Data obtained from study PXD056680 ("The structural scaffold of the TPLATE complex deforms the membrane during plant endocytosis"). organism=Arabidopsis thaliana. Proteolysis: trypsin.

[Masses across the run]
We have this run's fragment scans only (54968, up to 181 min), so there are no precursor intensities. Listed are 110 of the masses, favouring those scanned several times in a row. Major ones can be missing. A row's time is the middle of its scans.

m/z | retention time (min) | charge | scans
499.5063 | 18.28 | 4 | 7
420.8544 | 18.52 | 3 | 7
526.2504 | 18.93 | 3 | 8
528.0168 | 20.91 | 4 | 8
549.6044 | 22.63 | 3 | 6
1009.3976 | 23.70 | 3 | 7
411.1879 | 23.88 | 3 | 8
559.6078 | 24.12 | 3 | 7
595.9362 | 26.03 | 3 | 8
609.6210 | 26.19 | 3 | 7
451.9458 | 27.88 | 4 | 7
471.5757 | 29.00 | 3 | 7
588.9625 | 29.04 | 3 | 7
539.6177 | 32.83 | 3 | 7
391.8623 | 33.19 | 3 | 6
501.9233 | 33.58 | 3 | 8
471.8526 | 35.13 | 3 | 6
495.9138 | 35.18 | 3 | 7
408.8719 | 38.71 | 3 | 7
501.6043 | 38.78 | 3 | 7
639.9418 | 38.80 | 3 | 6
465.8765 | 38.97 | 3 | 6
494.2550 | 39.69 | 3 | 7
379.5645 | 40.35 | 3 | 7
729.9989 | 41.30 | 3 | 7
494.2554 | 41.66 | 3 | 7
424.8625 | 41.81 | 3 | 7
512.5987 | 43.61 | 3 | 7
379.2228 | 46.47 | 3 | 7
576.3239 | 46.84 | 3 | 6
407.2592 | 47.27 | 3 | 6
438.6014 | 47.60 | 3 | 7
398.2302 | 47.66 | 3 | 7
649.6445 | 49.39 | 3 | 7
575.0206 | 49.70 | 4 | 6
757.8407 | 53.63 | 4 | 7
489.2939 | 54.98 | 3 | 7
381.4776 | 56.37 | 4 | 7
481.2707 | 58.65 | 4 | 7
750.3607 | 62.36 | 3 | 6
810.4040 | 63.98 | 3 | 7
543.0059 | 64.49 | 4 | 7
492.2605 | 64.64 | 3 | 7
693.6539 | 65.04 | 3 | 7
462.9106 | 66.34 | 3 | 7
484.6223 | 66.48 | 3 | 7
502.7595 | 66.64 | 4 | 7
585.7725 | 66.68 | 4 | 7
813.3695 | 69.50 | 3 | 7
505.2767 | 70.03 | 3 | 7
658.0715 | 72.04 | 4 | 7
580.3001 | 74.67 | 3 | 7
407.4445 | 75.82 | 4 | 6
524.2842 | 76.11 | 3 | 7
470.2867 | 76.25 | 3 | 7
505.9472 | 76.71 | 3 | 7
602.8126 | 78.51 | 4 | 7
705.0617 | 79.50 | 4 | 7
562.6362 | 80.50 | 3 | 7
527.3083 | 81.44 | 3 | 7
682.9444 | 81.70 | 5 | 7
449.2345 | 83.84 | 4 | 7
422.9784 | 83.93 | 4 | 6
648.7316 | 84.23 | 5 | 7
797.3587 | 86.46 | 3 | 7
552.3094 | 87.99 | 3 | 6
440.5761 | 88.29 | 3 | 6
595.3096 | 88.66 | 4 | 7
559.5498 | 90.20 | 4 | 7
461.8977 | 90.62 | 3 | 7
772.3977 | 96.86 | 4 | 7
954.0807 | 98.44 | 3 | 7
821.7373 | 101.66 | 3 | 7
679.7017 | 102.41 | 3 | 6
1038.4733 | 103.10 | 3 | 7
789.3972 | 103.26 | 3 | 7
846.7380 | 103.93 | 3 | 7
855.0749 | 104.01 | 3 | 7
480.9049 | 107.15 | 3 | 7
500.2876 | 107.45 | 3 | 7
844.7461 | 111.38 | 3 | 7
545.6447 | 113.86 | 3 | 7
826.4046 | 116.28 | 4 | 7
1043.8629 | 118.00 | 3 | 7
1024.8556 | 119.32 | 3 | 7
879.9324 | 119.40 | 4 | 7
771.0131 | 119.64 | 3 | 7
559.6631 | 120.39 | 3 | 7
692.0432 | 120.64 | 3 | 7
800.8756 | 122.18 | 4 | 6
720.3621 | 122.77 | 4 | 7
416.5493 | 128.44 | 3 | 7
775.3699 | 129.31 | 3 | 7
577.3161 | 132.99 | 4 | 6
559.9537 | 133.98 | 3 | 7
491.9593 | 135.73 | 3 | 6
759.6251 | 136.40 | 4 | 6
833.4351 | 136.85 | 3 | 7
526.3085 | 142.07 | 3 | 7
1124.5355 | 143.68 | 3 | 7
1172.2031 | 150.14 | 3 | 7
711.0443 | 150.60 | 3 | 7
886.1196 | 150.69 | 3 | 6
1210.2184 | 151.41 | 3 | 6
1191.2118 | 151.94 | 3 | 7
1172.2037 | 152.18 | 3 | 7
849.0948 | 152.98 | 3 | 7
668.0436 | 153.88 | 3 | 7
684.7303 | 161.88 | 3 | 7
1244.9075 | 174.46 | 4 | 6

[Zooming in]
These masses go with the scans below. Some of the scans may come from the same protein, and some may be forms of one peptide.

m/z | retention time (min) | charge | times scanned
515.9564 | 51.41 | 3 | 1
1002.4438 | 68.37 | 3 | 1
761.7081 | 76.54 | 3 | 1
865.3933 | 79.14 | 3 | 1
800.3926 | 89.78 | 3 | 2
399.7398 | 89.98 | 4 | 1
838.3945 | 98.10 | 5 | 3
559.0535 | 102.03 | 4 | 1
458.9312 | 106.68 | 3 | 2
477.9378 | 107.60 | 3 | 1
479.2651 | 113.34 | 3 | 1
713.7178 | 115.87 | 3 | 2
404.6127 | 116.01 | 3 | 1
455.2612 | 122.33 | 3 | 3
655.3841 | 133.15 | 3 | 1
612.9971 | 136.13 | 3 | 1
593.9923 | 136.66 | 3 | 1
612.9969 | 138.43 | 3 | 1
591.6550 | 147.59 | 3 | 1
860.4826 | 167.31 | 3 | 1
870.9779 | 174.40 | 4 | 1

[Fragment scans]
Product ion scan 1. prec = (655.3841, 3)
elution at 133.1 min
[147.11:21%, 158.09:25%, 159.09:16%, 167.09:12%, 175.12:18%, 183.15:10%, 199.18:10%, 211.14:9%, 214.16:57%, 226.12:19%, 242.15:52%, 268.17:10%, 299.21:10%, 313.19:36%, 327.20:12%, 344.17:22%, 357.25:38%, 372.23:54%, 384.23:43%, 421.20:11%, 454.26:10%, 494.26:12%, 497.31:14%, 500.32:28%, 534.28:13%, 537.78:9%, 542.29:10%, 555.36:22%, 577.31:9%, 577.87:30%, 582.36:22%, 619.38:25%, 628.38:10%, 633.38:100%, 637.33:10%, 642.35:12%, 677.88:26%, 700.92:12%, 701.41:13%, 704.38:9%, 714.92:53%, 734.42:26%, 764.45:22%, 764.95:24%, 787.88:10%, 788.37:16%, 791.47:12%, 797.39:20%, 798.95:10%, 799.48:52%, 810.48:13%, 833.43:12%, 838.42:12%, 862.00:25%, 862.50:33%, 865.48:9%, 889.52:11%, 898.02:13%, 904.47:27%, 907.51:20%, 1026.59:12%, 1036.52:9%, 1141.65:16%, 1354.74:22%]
Interpreted peaks: y1+ (147.11), Imm-W (159.09), a2+ (214.16), internal PGA (226.12), b2+ (242.15), b3+ (313.19), internal AAAI (327.20), y4+ (372.23), b4+ (384.23), b5+ (497.31), y5+ (500.32), y13++ (677.88), y14++ (734.42), y7+ (799.48), y17++ (862.00), y17++ M+1 (862.50), y10+ (1141.65), y13+ (1354.74)
Ranked matches:
1. (cam)-LAAAILGGVDNIWIKPGAK: 70%
2. something unlisted: 30%
Source protein: rRNA 2'-O-methyltransferase fibrillarin 1 (FIB1, Q9FEF8) (or a close relative), if the peptide is right

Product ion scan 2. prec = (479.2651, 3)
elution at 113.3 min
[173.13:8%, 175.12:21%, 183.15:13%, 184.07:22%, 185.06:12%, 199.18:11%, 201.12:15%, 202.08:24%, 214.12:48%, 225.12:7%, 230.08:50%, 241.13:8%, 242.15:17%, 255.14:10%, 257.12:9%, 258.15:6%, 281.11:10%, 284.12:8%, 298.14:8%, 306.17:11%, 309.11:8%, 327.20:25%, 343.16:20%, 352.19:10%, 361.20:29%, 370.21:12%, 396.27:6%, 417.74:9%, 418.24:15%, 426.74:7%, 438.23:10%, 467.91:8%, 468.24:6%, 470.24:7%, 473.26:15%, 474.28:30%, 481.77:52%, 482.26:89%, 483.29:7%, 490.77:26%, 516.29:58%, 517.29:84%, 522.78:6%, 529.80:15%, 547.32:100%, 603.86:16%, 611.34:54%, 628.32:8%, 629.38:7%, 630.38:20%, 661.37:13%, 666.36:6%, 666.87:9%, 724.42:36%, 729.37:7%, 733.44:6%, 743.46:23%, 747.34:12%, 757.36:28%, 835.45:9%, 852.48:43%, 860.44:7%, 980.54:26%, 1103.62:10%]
Interpreted peaks: y1+ (175.12), a2+ (202.08), b2+ (230.08), internal LQ (242.15), internal QQ (257.12), y4++ (306.17), b3+ (343.16), y2+ (361.20), internal LQQ (370.21), y6-NH3++ (418.24), y6++ (426.74), prec-H2O+++ (473.26), y3+ (474.28), y7-NH3++ (482.26), y7++ (490.77), y8++ (547.32), y9++ (603.86), y4+ (611.34), y10++ (661.37), y5+ (724.42), y6-NH3+ (835.45), y6+ (852.48), y7+ (980.54)
Ranked matches:
1. NDILQQLHLWR: 99%
Source protein: Nuclear pore complex protein NUP96 (NUP96, Q8LLD0)

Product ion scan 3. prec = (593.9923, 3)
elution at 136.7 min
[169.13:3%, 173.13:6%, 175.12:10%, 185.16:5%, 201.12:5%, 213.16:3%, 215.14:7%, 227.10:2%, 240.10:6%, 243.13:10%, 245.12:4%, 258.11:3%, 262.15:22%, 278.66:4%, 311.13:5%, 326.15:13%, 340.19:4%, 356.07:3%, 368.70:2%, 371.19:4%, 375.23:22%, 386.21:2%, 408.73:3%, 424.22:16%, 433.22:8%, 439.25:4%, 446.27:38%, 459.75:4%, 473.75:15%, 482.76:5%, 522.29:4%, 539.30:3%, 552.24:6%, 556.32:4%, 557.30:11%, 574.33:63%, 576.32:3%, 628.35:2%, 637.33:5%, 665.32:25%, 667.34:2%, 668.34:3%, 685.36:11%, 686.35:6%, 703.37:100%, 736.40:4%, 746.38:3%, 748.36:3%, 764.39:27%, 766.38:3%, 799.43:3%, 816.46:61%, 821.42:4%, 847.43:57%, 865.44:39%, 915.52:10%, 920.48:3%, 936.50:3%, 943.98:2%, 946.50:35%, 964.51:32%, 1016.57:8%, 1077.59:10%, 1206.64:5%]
Interpreted peaks: internal VT-CO (173.13), y1+ (175.12), internal LV-CO (185.16), internal VT (201.12), internal LV (213.16), internal EL-CO (215.14), internal PE (227.10), internal EQ-H2O (240.10), internal EL (243.13), y2-NH3+ (245.12), internal EQ (258.11), y2+ (262.15), y5-H2O++ (278.66), b3+ (326.15), internal PEL (340.19), internal IEQ (371.19), y3+ (375.23), y7++ (408.73), b8-H2O++ (424.22), b8++ (433.22), internal PELV (439.25), y4+ (446.27), b9-H2O++ (473.75), b9++ (482.76), b10++ (539.30), b5+ (552.24), y5-H2O+ (556.32), y5-NH3+ (557.30), y5+ (574.33), a6+ (637.33), b6+ (665.32), y6-H2O+ (685.36), y6-NH3+ (686.35), y6+ (703.37), a7+ (736.40), b7-H2O+ (746.38), b7+ (764.39), y7-NH3+ (799.43), y7+ (816.46), b8-H2O+ (847.43), b8+ (865.44), y8+ (915.52), b9-H2O+ (946.50), b9+ (964.51), y9+ (1016.57), b10+ (1077.59), b11+ (1206.64)
Ranked matches:
1. STHPELVTVIEQALSR: 99%
Source protein: Transcription regulator (NOT1, F4HVV6)

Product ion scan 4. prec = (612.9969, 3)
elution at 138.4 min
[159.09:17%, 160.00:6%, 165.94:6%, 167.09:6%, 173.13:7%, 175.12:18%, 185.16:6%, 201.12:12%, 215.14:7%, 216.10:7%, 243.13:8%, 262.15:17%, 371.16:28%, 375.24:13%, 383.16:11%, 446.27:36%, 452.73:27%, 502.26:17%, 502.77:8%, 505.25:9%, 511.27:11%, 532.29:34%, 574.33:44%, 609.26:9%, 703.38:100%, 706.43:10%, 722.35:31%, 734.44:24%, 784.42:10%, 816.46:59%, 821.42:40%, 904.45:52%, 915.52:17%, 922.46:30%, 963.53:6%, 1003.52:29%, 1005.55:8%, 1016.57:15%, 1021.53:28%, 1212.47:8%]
Relative to scan 3, the neutral mass is about 57.01 Da heavier. The peaks in common include that scan's y2+, y3+, y4+, y5+, y6+, y7+, y8+ and y9+. Shifted by that mass: that scan's b3+ to 383.16, b5+ to 609.26, b6+ to 722.35, b7+ to 821.42, b8+ to 922.46.
Interpreted peaks: internal VT-CO (173.13), y1+ (175.12), internal VT (201.12), internal EL-CO (215.14), internal EL (243.13), y2+ (262.15), y3+ (375.24), b3+ (383.16), y4+ (446.27), b8-H2O++ (452.73), b9-H2O++ (502.26), b9++ (511.27), y5+ (574.33), b5+ (609.26), y6+ (703.38), b6+ (722.35), y7+ (816.46), b7+ (821.42), b8-H2O+ (904.45), y8+ (915.52), b8+ (922.46), b9-H2O+ (1003.52), y9+ (1016.57), b9+ (1021.53)
Ranked matches:
1. STH(cam)PELVTVIEQALSR: 65%
2. (cam)-STHPELVTVIEQALSR: 5%
3. something unlisted: 30%
Source protein: Transcription regulator (NOT1, F4HVV6), if the peptide is right

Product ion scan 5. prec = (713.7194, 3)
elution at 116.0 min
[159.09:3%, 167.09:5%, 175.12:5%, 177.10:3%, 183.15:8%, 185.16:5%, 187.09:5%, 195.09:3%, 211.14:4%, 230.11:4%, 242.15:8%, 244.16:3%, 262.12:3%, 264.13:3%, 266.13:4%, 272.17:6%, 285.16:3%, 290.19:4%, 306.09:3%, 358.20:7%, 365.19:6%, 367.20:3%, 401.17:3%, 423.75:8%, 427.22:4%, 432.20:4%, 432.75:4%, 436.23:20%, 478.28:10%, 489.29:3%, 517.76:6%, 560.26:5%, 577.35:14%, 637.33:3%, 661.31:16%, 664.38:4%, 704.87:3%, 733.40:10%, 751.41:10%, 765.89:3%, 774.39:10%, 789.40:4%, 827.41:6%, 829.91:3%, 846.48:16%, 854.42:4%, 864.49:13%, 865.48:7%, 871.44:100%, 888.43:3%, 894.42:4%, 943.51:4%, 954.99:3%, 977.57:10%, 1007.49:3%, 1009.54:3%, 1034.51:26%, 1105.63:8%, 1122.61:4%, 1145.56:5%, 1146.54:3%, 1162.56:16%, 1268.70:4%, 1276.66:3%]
Interpreted peaks: a2+ (167.09), y1+ (175.12), internal PL-CO (183.15), b2+ (195.09), internal PL (211.14), internal TQ (230.11), internal LQ (242.15), b3+ (266.13), y2+ (272.17), b4+ (365.19), b8-H2O++ (367.20), b9-H2O++ (423.75), y7-H2O++ (427.22), y3+ (432.20), b9++ (432.75), y7++ (436.23), b5+ (478.28), b10++ (489.29), y8++ (517.76), y4+ (560.26), b6+ (577.35), y5+ (661.31), b7+ (664.38), b8-H2O+ (733.40), b8+ (751.41), y6+ (774.39), b9-H2O+ (846.48), y7-NH3+ (854.42), b9+ (864.49), y7+ (871.44), b10+ (977.57), y8+ (1034.51), b11+ (1105.63), y9+ (1162.56), b12+ (1268.70)
Ranked matches:
1. GHAVLVSSLLQYPLTQC(cam)PR: 99%
Source protein: Transcription regulator (NOT1, F4HVV6)

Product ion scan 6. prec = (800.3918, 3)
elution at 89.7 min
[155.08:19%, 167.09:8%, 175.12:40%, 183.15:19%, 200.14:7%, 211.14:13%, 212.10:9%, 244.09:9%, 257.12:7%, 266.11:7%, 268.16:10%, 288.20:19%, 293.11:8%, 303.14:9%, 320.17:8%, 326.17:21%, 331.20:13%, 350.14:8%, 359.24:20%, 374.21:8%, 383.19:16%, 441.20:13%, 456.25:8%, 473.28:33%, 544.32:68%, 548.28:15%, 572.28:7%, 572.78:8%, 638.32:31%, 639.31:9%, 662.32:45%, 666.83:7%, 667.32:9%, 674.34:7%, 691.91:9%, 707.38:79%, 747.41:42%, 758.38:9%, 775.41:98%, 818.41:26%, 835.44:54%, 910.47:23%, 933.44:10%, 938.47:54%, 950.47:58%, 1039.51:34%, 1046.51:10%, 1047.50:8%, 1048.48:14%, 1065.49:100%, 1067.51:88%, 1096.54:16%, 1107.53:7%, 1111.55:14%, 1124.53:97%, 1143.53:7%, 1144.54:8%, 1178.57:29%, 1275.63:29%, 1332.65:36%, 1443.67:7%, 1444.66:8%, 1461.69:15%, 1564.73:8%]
Interpreted peaks: internal GP (155.08), y1+ (175.12), internal PL-CO (183.15), internal PL (211.14), internal EN (244.09), internal ANA (257.12), internal GPL (268.16), y2+ (288.20), internal YE (293.11), b2-NH3+ (303.14), b2+ (320.17), internal PLD (326.17), internal YEG (350.14), y3+ (359.24), internal GPLD (383.19), internal PLDD (441.20), y4-NH3+ (456.25), y4+ (473.28), y5+ (544.32), b4+ (548.28), y11++ (638.32), b5+ (662.32), y12++ (666.83), y6+ (707.38), a6+ (747.41), b6-NH3+ (758.38), b6+ (775.41), y7-NH3+ (818.41), y7+ (835.44), a7+ (910.47), y8-NH3+ (933.44), b7+ (938.47), y8+ (950.47), a8+ (1039.51), y9-NH3+ (1048.48), y9+ (1065.49), b8+ (1067.51), a9+ (1096.54), b9+ (1124.53), y10+ (1178.57), y11+ (1275.63), y12+ (1332.65), y13-H2O+ (1443.67), y13-NH3+ (1444.66), y13+ (1461.69), b13+ (1564.73)
Ranked matches:
1. YRVENLYEGPLDDQYANAIR: 99%
Source protein: Elongation factor 2 (LOS1, Q9ASR1)

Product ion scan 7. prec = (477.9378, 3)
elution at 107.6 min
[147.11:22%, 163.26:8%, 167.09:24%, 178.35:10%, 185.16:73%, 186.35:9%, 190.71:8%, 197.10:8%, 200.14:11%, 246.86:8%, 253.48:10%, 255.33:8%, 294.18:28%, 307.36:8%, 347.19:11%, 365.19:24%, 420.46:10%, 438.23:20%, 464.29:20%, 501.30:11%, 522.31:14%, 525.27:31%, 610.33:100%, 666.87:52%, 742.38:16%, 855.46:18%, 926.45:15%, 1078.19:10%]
Interpreted peaks: y1+ (147.11), a2+ (185.16), y2+ (294.18), internal GLH(cam) (365.19), y4+ (464.29), y8++ (525.27), y10++ (610.33), y11++ (666.87), y6+ (742.38), y7+ (855.46)
Ranked matches:
1. VIGLH(cam)LYDGLFK: 90%
Source protein: DNA damage-binding protein 1b (DDB1B, O49552)

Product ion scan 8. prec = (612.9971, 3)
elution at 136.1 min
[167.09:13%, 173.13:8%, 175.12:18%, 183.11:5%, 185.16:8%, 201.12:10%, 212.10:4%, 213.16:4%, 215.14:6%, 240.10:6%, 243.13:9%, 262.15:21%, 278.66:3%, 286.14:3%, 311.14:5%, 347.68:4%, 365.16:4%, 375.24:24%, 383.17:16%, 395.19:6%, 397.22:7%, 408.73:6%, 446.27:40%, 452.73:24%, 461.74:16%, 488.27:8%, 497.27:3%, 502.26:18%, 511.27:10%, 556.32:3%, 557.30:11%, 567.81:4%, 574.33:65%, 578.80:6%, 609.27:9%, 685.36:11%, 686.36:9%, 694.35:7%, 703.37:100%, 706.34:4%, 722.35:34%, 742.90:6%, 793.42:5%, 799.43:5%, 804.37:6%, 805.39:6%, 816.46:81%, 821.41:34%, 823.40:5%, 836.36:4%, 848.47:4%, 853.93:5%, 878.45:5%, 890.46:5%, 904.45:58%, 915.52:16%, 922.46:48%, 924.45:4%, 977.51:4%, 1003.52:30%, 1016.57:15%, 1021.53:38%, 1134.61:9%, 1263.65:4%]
Compared with scan 3, the neutral mass is about 57.01 Da heavier. Shared peaks include that scan's y3+, y4+, y5+, y6+, y7+, y7++, y8+ and y9+. Moved by the same mass: that scan's b3+ to 383.17, b5+ to 609.27, b6+ to 722.35, b7+ to 821.41, b8+ to 922.46.
Interpreted peaks: internal VT-CO (173.13), y1+ (175.12), internal VT-H2O (183.11), internal LV-CO (185.16), internal VT (201.12), internal LV (213.16), internal EL-CO (215.14), internal EL (243.13), y2+ (262.15), y5-H2O++ (278.66), b3-H2O+ (365.16), y3+ (375.24), b3+ (383.17), y7++ (408.73), y4+ (446.27), b8-H2O++ (452.73), b8++ (461.74), b9-H2O++ (502.26), b9++ (511.27), y5-H2O+ (556.32), y5-NH3+ (557.30), b10++ (567.81), y5+ (574.33), b5+ (609.27), y6-H2O+ (685.36), a6+ (694.35), y6+ (703.37), b6+ (722.35), a7+ (793.42), y7-NH3+ (799.43), y7+ (816.46), b7+ (821.41), b8-H2O+ (904.45), y8+ (915.52), b8+ (922.46), b9-H2O+ (1003.52), y9+ (1016.57), b9+ (1021.53), b10+ (1134.61), b11+ (1263.65)
Ranked matches:
1. STH(cam)PELVTVIEQALSR: 65%
2. something unlisted: 35%
Source protein: Transcription regulator (NOT1, F4HVV6), if the peptide is right

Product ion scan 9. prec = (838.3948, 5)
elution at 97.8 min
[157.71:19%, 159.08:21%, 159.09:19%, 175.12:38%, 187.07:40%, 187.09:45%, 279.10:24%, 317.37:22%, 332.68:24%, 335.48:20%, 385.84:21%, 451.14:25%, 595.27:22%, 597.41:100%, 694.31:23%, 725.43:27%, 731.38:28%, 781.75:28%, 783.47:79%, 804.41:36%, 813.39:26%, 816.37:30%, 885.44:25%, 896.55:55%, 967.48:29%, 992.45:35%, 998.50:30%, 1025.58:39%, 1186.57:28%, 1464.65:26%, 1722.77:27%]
Interpreted peaks: none
Ranked matches: none found

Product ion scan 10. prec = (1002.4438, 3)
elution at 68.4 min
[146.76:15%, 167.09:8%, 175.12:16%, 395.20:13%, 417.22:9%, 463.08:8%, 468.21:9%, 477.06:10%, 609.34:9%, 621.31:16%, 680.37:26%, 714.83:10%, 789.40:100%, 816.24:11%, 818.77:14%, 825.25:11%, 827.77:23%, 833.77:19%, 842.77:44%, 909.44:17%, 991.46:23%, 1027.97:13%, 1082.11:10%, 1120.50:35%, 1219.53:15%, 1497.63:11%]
Interpreted peaks: y1+ (175.12), y7++ (395.20), y3+ (417.22), y5+ (621.31), y7+ (789.40), y9+ (991.46), y10+ (1120.50)
Ranked matches:
1. VAC(cam)NTTNTEESTSLDYVESDPAGFQNR: 60%
2. something unlisted: 40%
Source protein: Transcription regulator (NOT1, F4HVV6), if the peptide is right

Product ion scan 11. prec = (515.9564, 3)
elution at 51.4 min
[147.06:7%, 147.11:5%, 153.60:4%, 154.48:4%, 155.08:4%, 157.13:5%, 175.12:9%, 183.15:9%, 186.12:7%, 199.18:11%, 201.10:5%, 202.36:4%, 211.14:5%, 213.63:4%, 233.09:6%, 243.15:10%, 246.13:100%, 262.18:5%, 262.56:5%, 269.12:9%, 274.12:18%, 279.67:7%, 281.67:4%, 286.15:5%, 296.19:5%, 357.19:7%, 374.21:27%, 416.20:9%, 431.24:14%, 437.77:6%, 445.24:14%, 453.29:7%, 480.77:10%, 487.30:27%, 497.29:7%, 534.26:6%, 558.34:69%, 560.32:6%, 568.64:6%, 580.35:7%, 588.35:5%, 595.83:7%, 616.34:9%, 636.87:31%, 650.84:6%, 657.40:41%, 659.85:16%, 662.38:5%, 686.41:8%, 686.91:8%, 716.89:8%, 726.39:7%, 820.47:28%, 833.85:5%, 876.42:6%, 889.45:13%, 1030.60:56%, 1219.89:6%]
Interpreted peaks: a1+ (147.06), y1+ (175.12), internal PL-CO (183.15), internal GK (186.12), internal PL (211.14), internal GGK (243.15), a2+ (246.13), b2+ (274.12), y5++ (279.67), y2-NH3+ (286.15), y3-NH3+ (357.19), y3+ (374.21), b8++ (445.24), y4+ (487.30), y5+ (558.34), y12++ (636.87), y6+ (657.40), y13++ (686.41), y13++ M+1 (686.91), b7+ (726.39), y7+ (820.47), b8+ (889.45), y9+ (1030.60)
Ranked matches:
1. (carb)-MVGGKPLYVALAQR: 80%
2. something unlisted: 20%
Source protein: Polyadenylate-binding protein 4 (PAB4, O22173), if the peptide is right

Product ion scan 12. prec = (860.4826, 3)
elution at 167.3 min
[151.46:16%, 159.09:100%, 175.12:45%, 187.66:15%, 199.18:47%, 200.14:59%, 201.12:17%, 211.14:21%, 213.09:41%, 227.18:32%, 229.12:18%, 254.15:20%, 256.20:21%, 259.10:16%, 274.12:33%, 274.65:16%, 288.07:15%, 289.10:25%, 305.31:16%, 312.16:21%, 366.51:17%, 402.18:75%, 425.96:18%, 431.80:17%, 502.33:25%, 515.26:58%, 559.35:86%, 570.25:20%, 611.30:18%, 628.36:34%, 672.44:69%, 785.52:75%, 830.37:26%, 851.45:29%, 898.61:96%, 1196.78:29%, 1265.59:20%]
Interpreted peaks: Imm-W (159.09), y1+ (175.12), internal IL-CO (199.18), internal VE-CO (201.12), internal LP (211.14), internal PD (213.09), internal IL (227.18), internal VE (229.12), b2+ (274.12), internal C(cam)Q (289.10), internal PDV (312.16), b3+ (402.18), y4+ (502.33), b4+ (515.26), y5+ (559.35), b5+ (628.36), y6+ (672.44), y7+ (785.52), y8+ (898.61), y11+ (1196.78)
Ranked matches:
1. LC(cam)QILPDVEEWGQILLIGTLLR: 99%
Source protein: AP3-complex subunit beta-A (AP3BA, Q9M2T1)

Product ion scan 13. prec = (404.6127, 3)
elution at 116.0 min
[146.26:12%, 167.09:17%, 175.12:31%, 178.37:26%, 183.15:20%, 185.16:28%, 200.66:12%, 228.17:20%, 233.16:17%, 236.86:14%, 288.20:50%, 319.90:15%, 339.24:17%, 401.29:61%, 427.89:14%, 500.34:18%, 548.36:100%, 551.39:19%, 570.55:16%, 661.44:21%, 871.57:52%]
Interpreted peaks: y1+ (175.12), a2+ (185.16), internal VK (228.17), y2+ (288.20), internal KPL (339.24), y3+ (401.29), y8++ (500.34), y4+ (548.36), b5+ (551.39), y5+ (661.44), y7+ (871.57)
Ranked matches:
1. IVKPLLFLLR: 99%
Source protein: AP3-complex subunit beta-A (AP3BA, Q9M2T1)

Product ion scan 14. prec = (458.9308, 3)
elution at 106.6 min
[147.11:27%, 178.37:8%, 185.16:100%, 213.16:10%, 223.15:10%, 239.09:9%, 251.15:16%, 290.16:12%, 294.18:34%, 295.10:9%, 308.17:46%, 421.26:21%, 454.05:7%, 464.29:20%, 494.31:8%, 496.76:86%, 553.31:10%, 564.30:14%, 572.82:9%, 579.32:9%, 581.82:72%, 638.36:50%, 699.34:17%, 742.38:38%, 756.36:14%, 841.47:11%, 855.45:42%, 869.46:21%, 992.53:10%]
Compared with scan 7, the neutral mass is about 57.02 Da lighter. Recurring here: scan 7's y1+, y2+, y4+, y6+ and y7+. Shifted by that mass, divided by the ion's charge: that scan's y8++ to 496.76, y10++ to 581.82, y11++ to 638.36.
Interpreted peaks: y1+ (147.11), a2+ (185.16), b2+ (213.16), internal LH-CO (223.15), internal LH (251.15), y5++ (290.16), y2+ (294.18), internal GLH (308.17), internal IGLH (421.26), y4+ (464.29), y8++ (496.76), y9++ (553.31), y10++ (581.82), y11++ (638.36), y6+ (742.38), y7+ (855.45)
Ranked matches:
1. VIGLHLYDGLFK: 99%
Source protein: DNA damage-binding protein 1b (DDB1B, O49552)

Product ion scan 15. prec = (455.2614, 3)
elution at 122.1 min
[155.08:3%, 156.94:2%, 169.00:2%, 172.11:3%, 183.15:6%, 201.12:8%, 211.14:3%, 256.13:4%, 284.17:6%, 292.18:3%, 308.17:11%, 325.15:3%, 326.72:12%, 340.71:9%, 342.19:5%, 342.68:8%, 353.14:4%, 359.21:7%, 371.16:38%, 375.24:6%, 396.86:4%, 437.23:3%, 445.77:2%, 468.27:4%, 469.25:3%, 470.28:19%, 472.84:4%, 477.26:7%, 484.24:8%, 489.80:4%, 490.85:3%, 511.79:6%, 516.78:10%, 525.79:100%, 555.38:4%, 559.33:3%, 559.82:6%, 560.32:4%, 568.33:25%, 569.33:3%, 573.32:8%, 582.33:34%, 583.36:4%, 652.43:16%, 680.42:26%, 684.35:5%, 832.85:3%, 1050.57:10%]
Interpreted peaks: b2+ (201.12), internal ASP (256.13), y4++ (284.17), y5++ (340.71), y9-H2O++ (516.78), y9++ (525.79), b6+ (569.33), y10-H2O++ (573.32), y10++ (582.33), y5+ (680.42), b7+ (684.35), y9+ (1050.57)
Ranked matches:
1. SLIASPDLYKTR: 70%
2. something unlisted: 30%
Source protein: Putative F-box/kelch-repeat protein At4g39600 (At4g39600, Q9SV98) (or a close relative), if the peptide is right

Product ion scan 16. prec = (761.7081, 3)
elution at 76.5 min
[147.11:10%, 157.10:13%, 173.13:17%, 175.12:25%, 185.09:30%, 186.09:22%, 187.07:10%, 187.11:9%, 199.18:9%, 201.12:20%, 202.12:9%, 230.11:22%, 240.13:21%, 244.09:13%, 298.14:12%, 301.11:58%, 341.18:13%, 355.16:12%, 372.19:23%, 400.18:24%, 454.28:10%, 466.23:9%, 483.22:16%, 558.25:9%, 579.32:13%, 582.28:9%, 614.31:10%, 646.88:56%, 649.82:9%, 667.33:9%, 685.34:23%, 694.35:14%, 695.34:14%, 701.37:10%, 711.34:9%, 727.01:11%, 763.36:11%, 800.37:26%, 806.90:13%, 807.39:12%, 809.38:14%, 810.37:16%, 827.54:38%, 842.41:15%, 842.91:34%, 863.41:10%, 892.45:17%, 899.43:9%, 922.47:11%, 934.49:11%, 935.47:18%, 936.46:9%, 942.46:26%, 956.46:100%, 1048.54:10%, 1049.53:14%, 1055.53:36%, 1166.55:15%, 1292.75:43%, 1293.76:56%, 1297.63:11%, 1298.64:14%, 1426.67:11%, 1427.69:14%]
Interpreted peaks: y1+ (147.11), b3+ (186.09), internal GAD (244.09), b4+ (301.11), a5+ (372.19), b5+ (400.18), y4+ (454.28), b6-H2O+ (483.22), b7-H2O+ (582.28), y5+ (614.31), y6+ (685.34), y14++ (763.36), y7+ (800.37), y15++ (806.90), y16++ (842.41), y8+ (899.43), y18++ (942.46), y9+ (956.46), y20++ (1049.53), y10+ (1055.53), y11-NH3+ (1166.55), y12+ (1297.63), y12+ M+1 (1298.64), y13+ (1426.67)
Ranked matches:
1. GGADVTVASVENQVGVDAC(cam)HGIK: 99%
Source protein: Protein DJ-1 homolog B (DJ1B, Q9MAH3)

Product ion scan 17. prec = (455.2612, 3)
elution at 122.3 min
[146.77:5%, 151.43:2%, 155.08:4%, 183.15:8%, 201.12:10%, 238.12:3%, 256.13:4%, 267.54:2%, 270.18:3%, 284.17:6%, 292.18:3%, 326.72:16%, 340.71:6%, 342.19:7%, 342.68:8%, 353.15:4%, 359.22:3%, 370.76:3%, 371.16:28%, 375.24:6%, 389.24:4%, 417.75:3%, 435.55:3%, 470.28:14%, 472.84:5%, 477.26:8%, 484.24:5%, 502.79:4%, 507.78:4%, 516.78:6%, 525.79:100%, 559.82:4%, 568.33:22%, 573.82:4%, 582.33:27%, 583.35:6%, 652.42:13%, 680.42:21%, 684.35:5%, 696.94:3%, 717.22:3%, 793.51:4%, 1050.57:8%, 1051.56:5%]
Interpreted peaks: b2+ (201.12), y4++ (284.17), y5++ (340.71), y9-H2O++ (516.78), y9++ (525.79), y10-NH3++ (573.82), y10++ (582.33), y5+ (680.42), b7+ (684.35), y9+ (1050.57)
Ranked matches:
1. SLIASPDLYKTR: 55%
2. something unlisted: 45%
Source protein: Putative F-box/kelch-repeat protein At4g39600 (At4g39600, Q9SV98) (or a close relative), if the peptide is right

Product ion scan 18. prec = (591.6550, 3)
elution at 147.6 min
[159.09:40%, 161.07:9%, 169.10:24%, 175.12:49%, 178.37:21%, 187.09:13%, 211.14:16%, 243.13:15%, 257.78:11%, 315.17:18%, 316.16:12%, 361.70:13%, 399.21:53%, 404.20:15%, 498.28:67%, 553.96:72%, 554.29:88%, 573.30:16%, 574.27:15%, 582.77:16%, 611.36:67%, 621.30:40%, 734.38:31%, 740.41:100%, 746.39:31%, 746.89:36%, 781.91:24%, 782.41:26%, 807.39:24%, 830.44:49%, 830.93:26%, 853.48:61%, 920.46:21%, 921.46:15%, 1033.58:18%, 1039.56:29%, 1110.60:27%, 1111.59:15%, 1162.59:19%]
Interpreted peaks: Imm-W (159.09), internal PA (169.10), y1+ (175.12), b2+ (211.14), internal LE (243.13), y6-H2O++ (361.70), y3+ (399.21), y4+ (498.28), y14+++ (553.96), y14+++ M+1 (554.29), y5+ (611.36), internal PAFSFA (621.30), b7+ (734.38), y6+ (740.41), y12++ (746.39), y12++ M+1 (746.89), y13++ (781.91), y14++ (830.44), y7+ (853.48), b8+ (920.46), y8+ (1039.56), y9+ (1110.60), b10+ (1162.59)
Ranked matches:
1. IPAFSFAWLELVSHR: 99%
Source protein: Transcription regulator (NOT1, F4HVV6)

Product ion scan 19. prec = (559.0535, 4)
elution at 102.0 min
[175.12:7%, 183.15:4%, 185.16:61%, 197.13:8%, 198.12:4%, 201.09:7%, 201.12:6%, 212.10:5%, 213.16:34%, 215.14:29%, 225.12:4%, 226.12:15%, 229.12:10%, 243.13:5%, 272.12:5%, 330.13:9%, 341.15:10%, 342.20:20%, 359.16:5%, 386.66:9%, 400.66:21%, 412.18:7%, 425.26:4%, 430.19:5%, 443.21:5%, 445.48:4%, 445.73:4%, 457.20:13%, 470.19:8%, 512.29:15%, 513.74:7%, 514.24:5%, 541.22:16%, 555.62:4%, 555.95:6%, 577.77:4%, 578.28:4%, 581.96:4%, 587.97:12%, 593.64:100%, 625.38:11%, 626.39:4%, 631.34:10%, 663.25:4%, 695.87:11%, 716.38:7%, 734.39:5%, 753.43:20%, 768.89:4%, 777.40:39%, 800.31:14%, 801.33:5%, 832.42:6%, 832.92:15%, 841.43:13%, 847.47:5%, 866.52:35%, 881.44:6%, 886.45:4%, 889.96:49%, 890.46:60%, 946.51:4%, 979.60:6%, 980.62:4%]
Interpreted peaks: y1+ (175.12), a2+ (185.16), internal PQ-CO (198.12), internal IS (201.12), b2+ (213.16), internal EL-CO (215.14), internal EL-H2O (225.12), internal PQ (226.12), internal VE (229.12), internal EL (243.13), b3+ (342.20), y3+ (425.26), y4+ (512.29), y14+++ (593.64), y5+ (625.38), y15+++ (631.34), internal PQYC(cam)N (663.25), y11++ (695.87), y6+ (753.43), y12-NH3++ (768.89), y12++ (777.40), internal PQYC(cam)NH (800.31), y13-H2O++ (832.42), y13-NH3++ (832.92), y13++ (841.43), y7+ (866.52), y14-NH3++ (881.44), y14++ (889.96), y14++ M+1 (890.46), y15++ (946.51), y8+ (979.60)
Ranked matches:
1. LVELPQYC(cam)NHILQISHLR: 99%
Source protein: Transcription regulator (NOT1, F4HVV6)

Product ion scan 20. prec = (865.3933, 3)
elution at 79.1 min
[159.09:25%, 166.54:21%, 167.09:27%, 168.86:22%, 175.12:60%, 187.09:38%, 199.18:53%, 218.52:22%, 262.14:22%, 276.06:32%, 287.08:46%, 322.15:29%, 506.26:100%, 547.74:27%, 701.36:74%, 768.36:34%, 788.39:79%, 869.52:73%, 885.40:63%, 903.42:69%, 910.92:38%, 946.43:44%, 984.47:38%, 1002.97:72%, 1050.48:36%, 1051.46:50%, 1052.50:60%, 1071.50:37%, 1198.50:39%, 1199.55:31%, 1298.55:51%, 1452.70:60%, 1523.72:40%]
Interpreted peaks: y2+ (262.14), internal C(cam)D (276.06), b3-H2O+ (287.08), y4+ (506.26), y7+ (885.40), y16++ (910.92), y17++ (946.43), y8+ (984.47), y18++ (1002.97), y19++ (1052.50), y9+ (1071.50), y10+ (1199.55), y13+ (1452.70), y14+ (1523.72)
Ranked matches:
1. GSC(cam)DAVLAC(cam)HAGPVQSVEYSPFDK: 99%
Source protein: DENN domain and WD repeat-containing protein SCD1 (SCD1, Q8RXA7)

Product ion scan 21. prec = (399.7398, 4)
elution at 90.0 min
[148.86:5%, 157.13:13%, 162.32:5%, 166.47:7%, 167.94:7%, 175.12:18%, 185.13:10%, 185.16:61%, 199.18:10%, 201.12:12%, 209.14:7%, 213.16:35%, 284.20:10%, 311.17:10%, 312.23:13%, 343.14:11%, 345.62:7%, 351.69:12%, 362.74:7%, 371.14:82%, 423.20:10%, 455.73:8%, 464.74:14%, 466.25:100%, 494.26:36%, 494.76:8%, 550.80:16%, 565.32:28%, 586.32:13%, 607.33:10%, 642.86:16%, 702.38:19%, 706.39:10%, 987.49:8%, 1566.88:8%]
Interpreted peaks: internal LA-CO (157.13), y1+ (175.12), internal LA (185.13), a2+ (185.16), b2+ (213.16), internal VLA (284.20), b3+ (312.23), y5++ (351.69), internal GDLH (423.20), y3+ (466.25), y8++ (494.26), y9++ (550.80), y4+ (565.32), y10++ (586.32), y11++ (642.86), y5+ (702.38)
Ranked matches:
1. VLVLALGDLHVPH(cam)R: 75%
2. something unlisted: 25%
Source protein: Vacuolar protein sorting-associated protein 29 (VPS29, Q9STT2), if the peptide is right

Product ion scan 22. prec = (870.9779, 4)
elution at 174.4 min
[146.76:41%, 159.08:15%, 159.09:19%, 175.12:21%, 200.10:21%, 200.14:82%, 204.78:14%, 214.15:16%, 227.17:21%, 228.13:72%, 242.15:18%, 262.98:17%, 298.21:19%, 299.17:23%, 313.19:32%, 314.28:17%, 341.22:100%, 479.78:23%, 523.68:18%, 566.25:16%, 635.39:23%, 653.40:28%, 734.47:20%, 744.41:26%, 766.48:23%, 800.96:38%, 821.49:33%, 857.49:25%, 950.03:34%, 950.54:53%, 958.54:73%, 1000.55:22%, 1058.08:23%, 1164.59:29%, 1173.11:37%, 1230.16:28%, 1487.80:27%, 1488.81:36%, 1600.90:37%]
Interpreted peaks: internal TG (159.08), y1+ (175.12), internal AQ (200.10), a2+ (200.14), internal QI-CO (214.15), internal LL (227.17), b2+ (228.13), internal QI (242.15), internal LLA (298.21), internal GQI (299.17), internal LAQ (313.19), b3+ (341.22), y8++ (479.78), y5+ (635.39), b6+ (653.40), y13++ (744.41), b7+ (766.48), y14++ (800.96), y7+ (821.49), y15++ (857.49), y17++ (950.03), y8+ (958.54), y18++ (1000.55), y21-NH3++ (1164.59), y21++ (1173.11), y13+ (1487.80), y13+ M+1 (1488.81), y14+ (1600.90)
Ranked matches:
1. NLLLAQIEQLC(cam)ANTGQILSSELIHSVLSFLR: 90%
Source protein: Transcription regulator (NOT1, F4HVV6)

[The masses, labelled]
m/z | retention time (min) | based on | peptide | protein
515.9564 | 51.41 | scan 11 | (carb)-MVGGKPLYVALAQR (uncertain) | PAB4, if the peptide is right
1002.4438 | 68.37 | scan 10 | VAC(cam)NTTNTEESTSLDYVESDPAGFQNR (uncertain) | NOT1, if the peptide is right
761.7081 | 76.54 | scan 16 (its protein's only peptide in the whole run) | GGADVTVASVENQVGVDAC(cam)HGIK | DJ1B (rests on one peptide)
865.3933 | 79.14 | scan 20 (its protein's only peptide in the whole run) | GSC(cam)DAVLAC(cam)HAGPVQSVEYSPFDK | SCD1 (rests on one peptide)
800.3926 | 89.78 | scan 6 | YRVENLYEGPLDDQYANAIR | LOS1
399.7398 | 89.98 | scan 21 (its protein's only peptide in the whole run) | VLVLALGDLHVPH(cam)R (uncertain) | VPS29, if the peptide is right (rests on one peptide)
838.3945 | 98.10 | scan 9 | unlabelled | -
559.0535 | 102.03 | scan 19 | LVELPQYC(cam)NHILQISHLR | NOT1
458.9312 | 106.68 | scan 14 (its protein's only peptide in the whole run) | VIGLHLYDGLFK | DDB1B (rests on one peptide)
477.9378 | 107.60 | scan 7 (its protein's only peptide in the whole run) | VIGLH(cam)LYDGLFK | DDB1B (rests on one peptide)
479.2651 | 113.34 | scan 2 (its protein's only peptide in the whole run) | NDILQQLHLWR | NUP96 (rests on one peptide)
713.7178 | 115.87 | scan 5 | GHAVLVSSLLQYPLTQC(cam)PR | NOT1
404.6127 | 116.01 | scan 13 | IVKPLLFLLR | AP3BA
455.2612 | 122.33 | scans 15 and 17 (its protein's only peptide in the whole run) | SLIASPDLYKTR (uncertain) | At4g39600 (or a close relative), if the peptide is right (rests on one peptide)
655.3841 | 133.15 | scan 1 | (cam)-LAAAILGGVDNIWIKPGAK (uncertain) | FIB1 (or a close relative), if the peptide is right
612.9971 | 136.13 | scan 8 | STH(cam)PELVTVIEQALSR (uncertain) | NOT1, if the peptide is right
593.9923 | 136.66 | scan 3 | STHPELVTVIEQALSR | NOT1
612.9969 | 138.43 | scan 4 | STH(cam)PELVTVIEQALSR (uncertain) | NOT1, if the peptide is right
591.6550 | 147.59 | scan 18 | IPAFSFAWLELVSHR | NOT1
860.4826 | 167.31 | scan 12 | LC(cam)QILPDVEEWGQILLIGTLLR | AP3BA
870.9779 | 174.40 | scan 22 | NLLLAQIEQLC(cam)ANTGQILSSELIHSVLSFLR | NOT1

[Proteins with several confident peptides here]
- Scans 3, 5, 18, 19 and 22: 5 peptides of Transcription regulator (NOT1, F4HVV6). These scans cover residues 186-216, 491-509, 838-871 and 2081-2095 of its 2431 residues. Scans 4, 8 and 10 may belong here too.
- Scans 12 and 13: 2 peptides of AP3-complex subunit beta-A (AP3BA, Q9M2T1). These scans cover residues 92-113 and 246-255 of its 987 residues.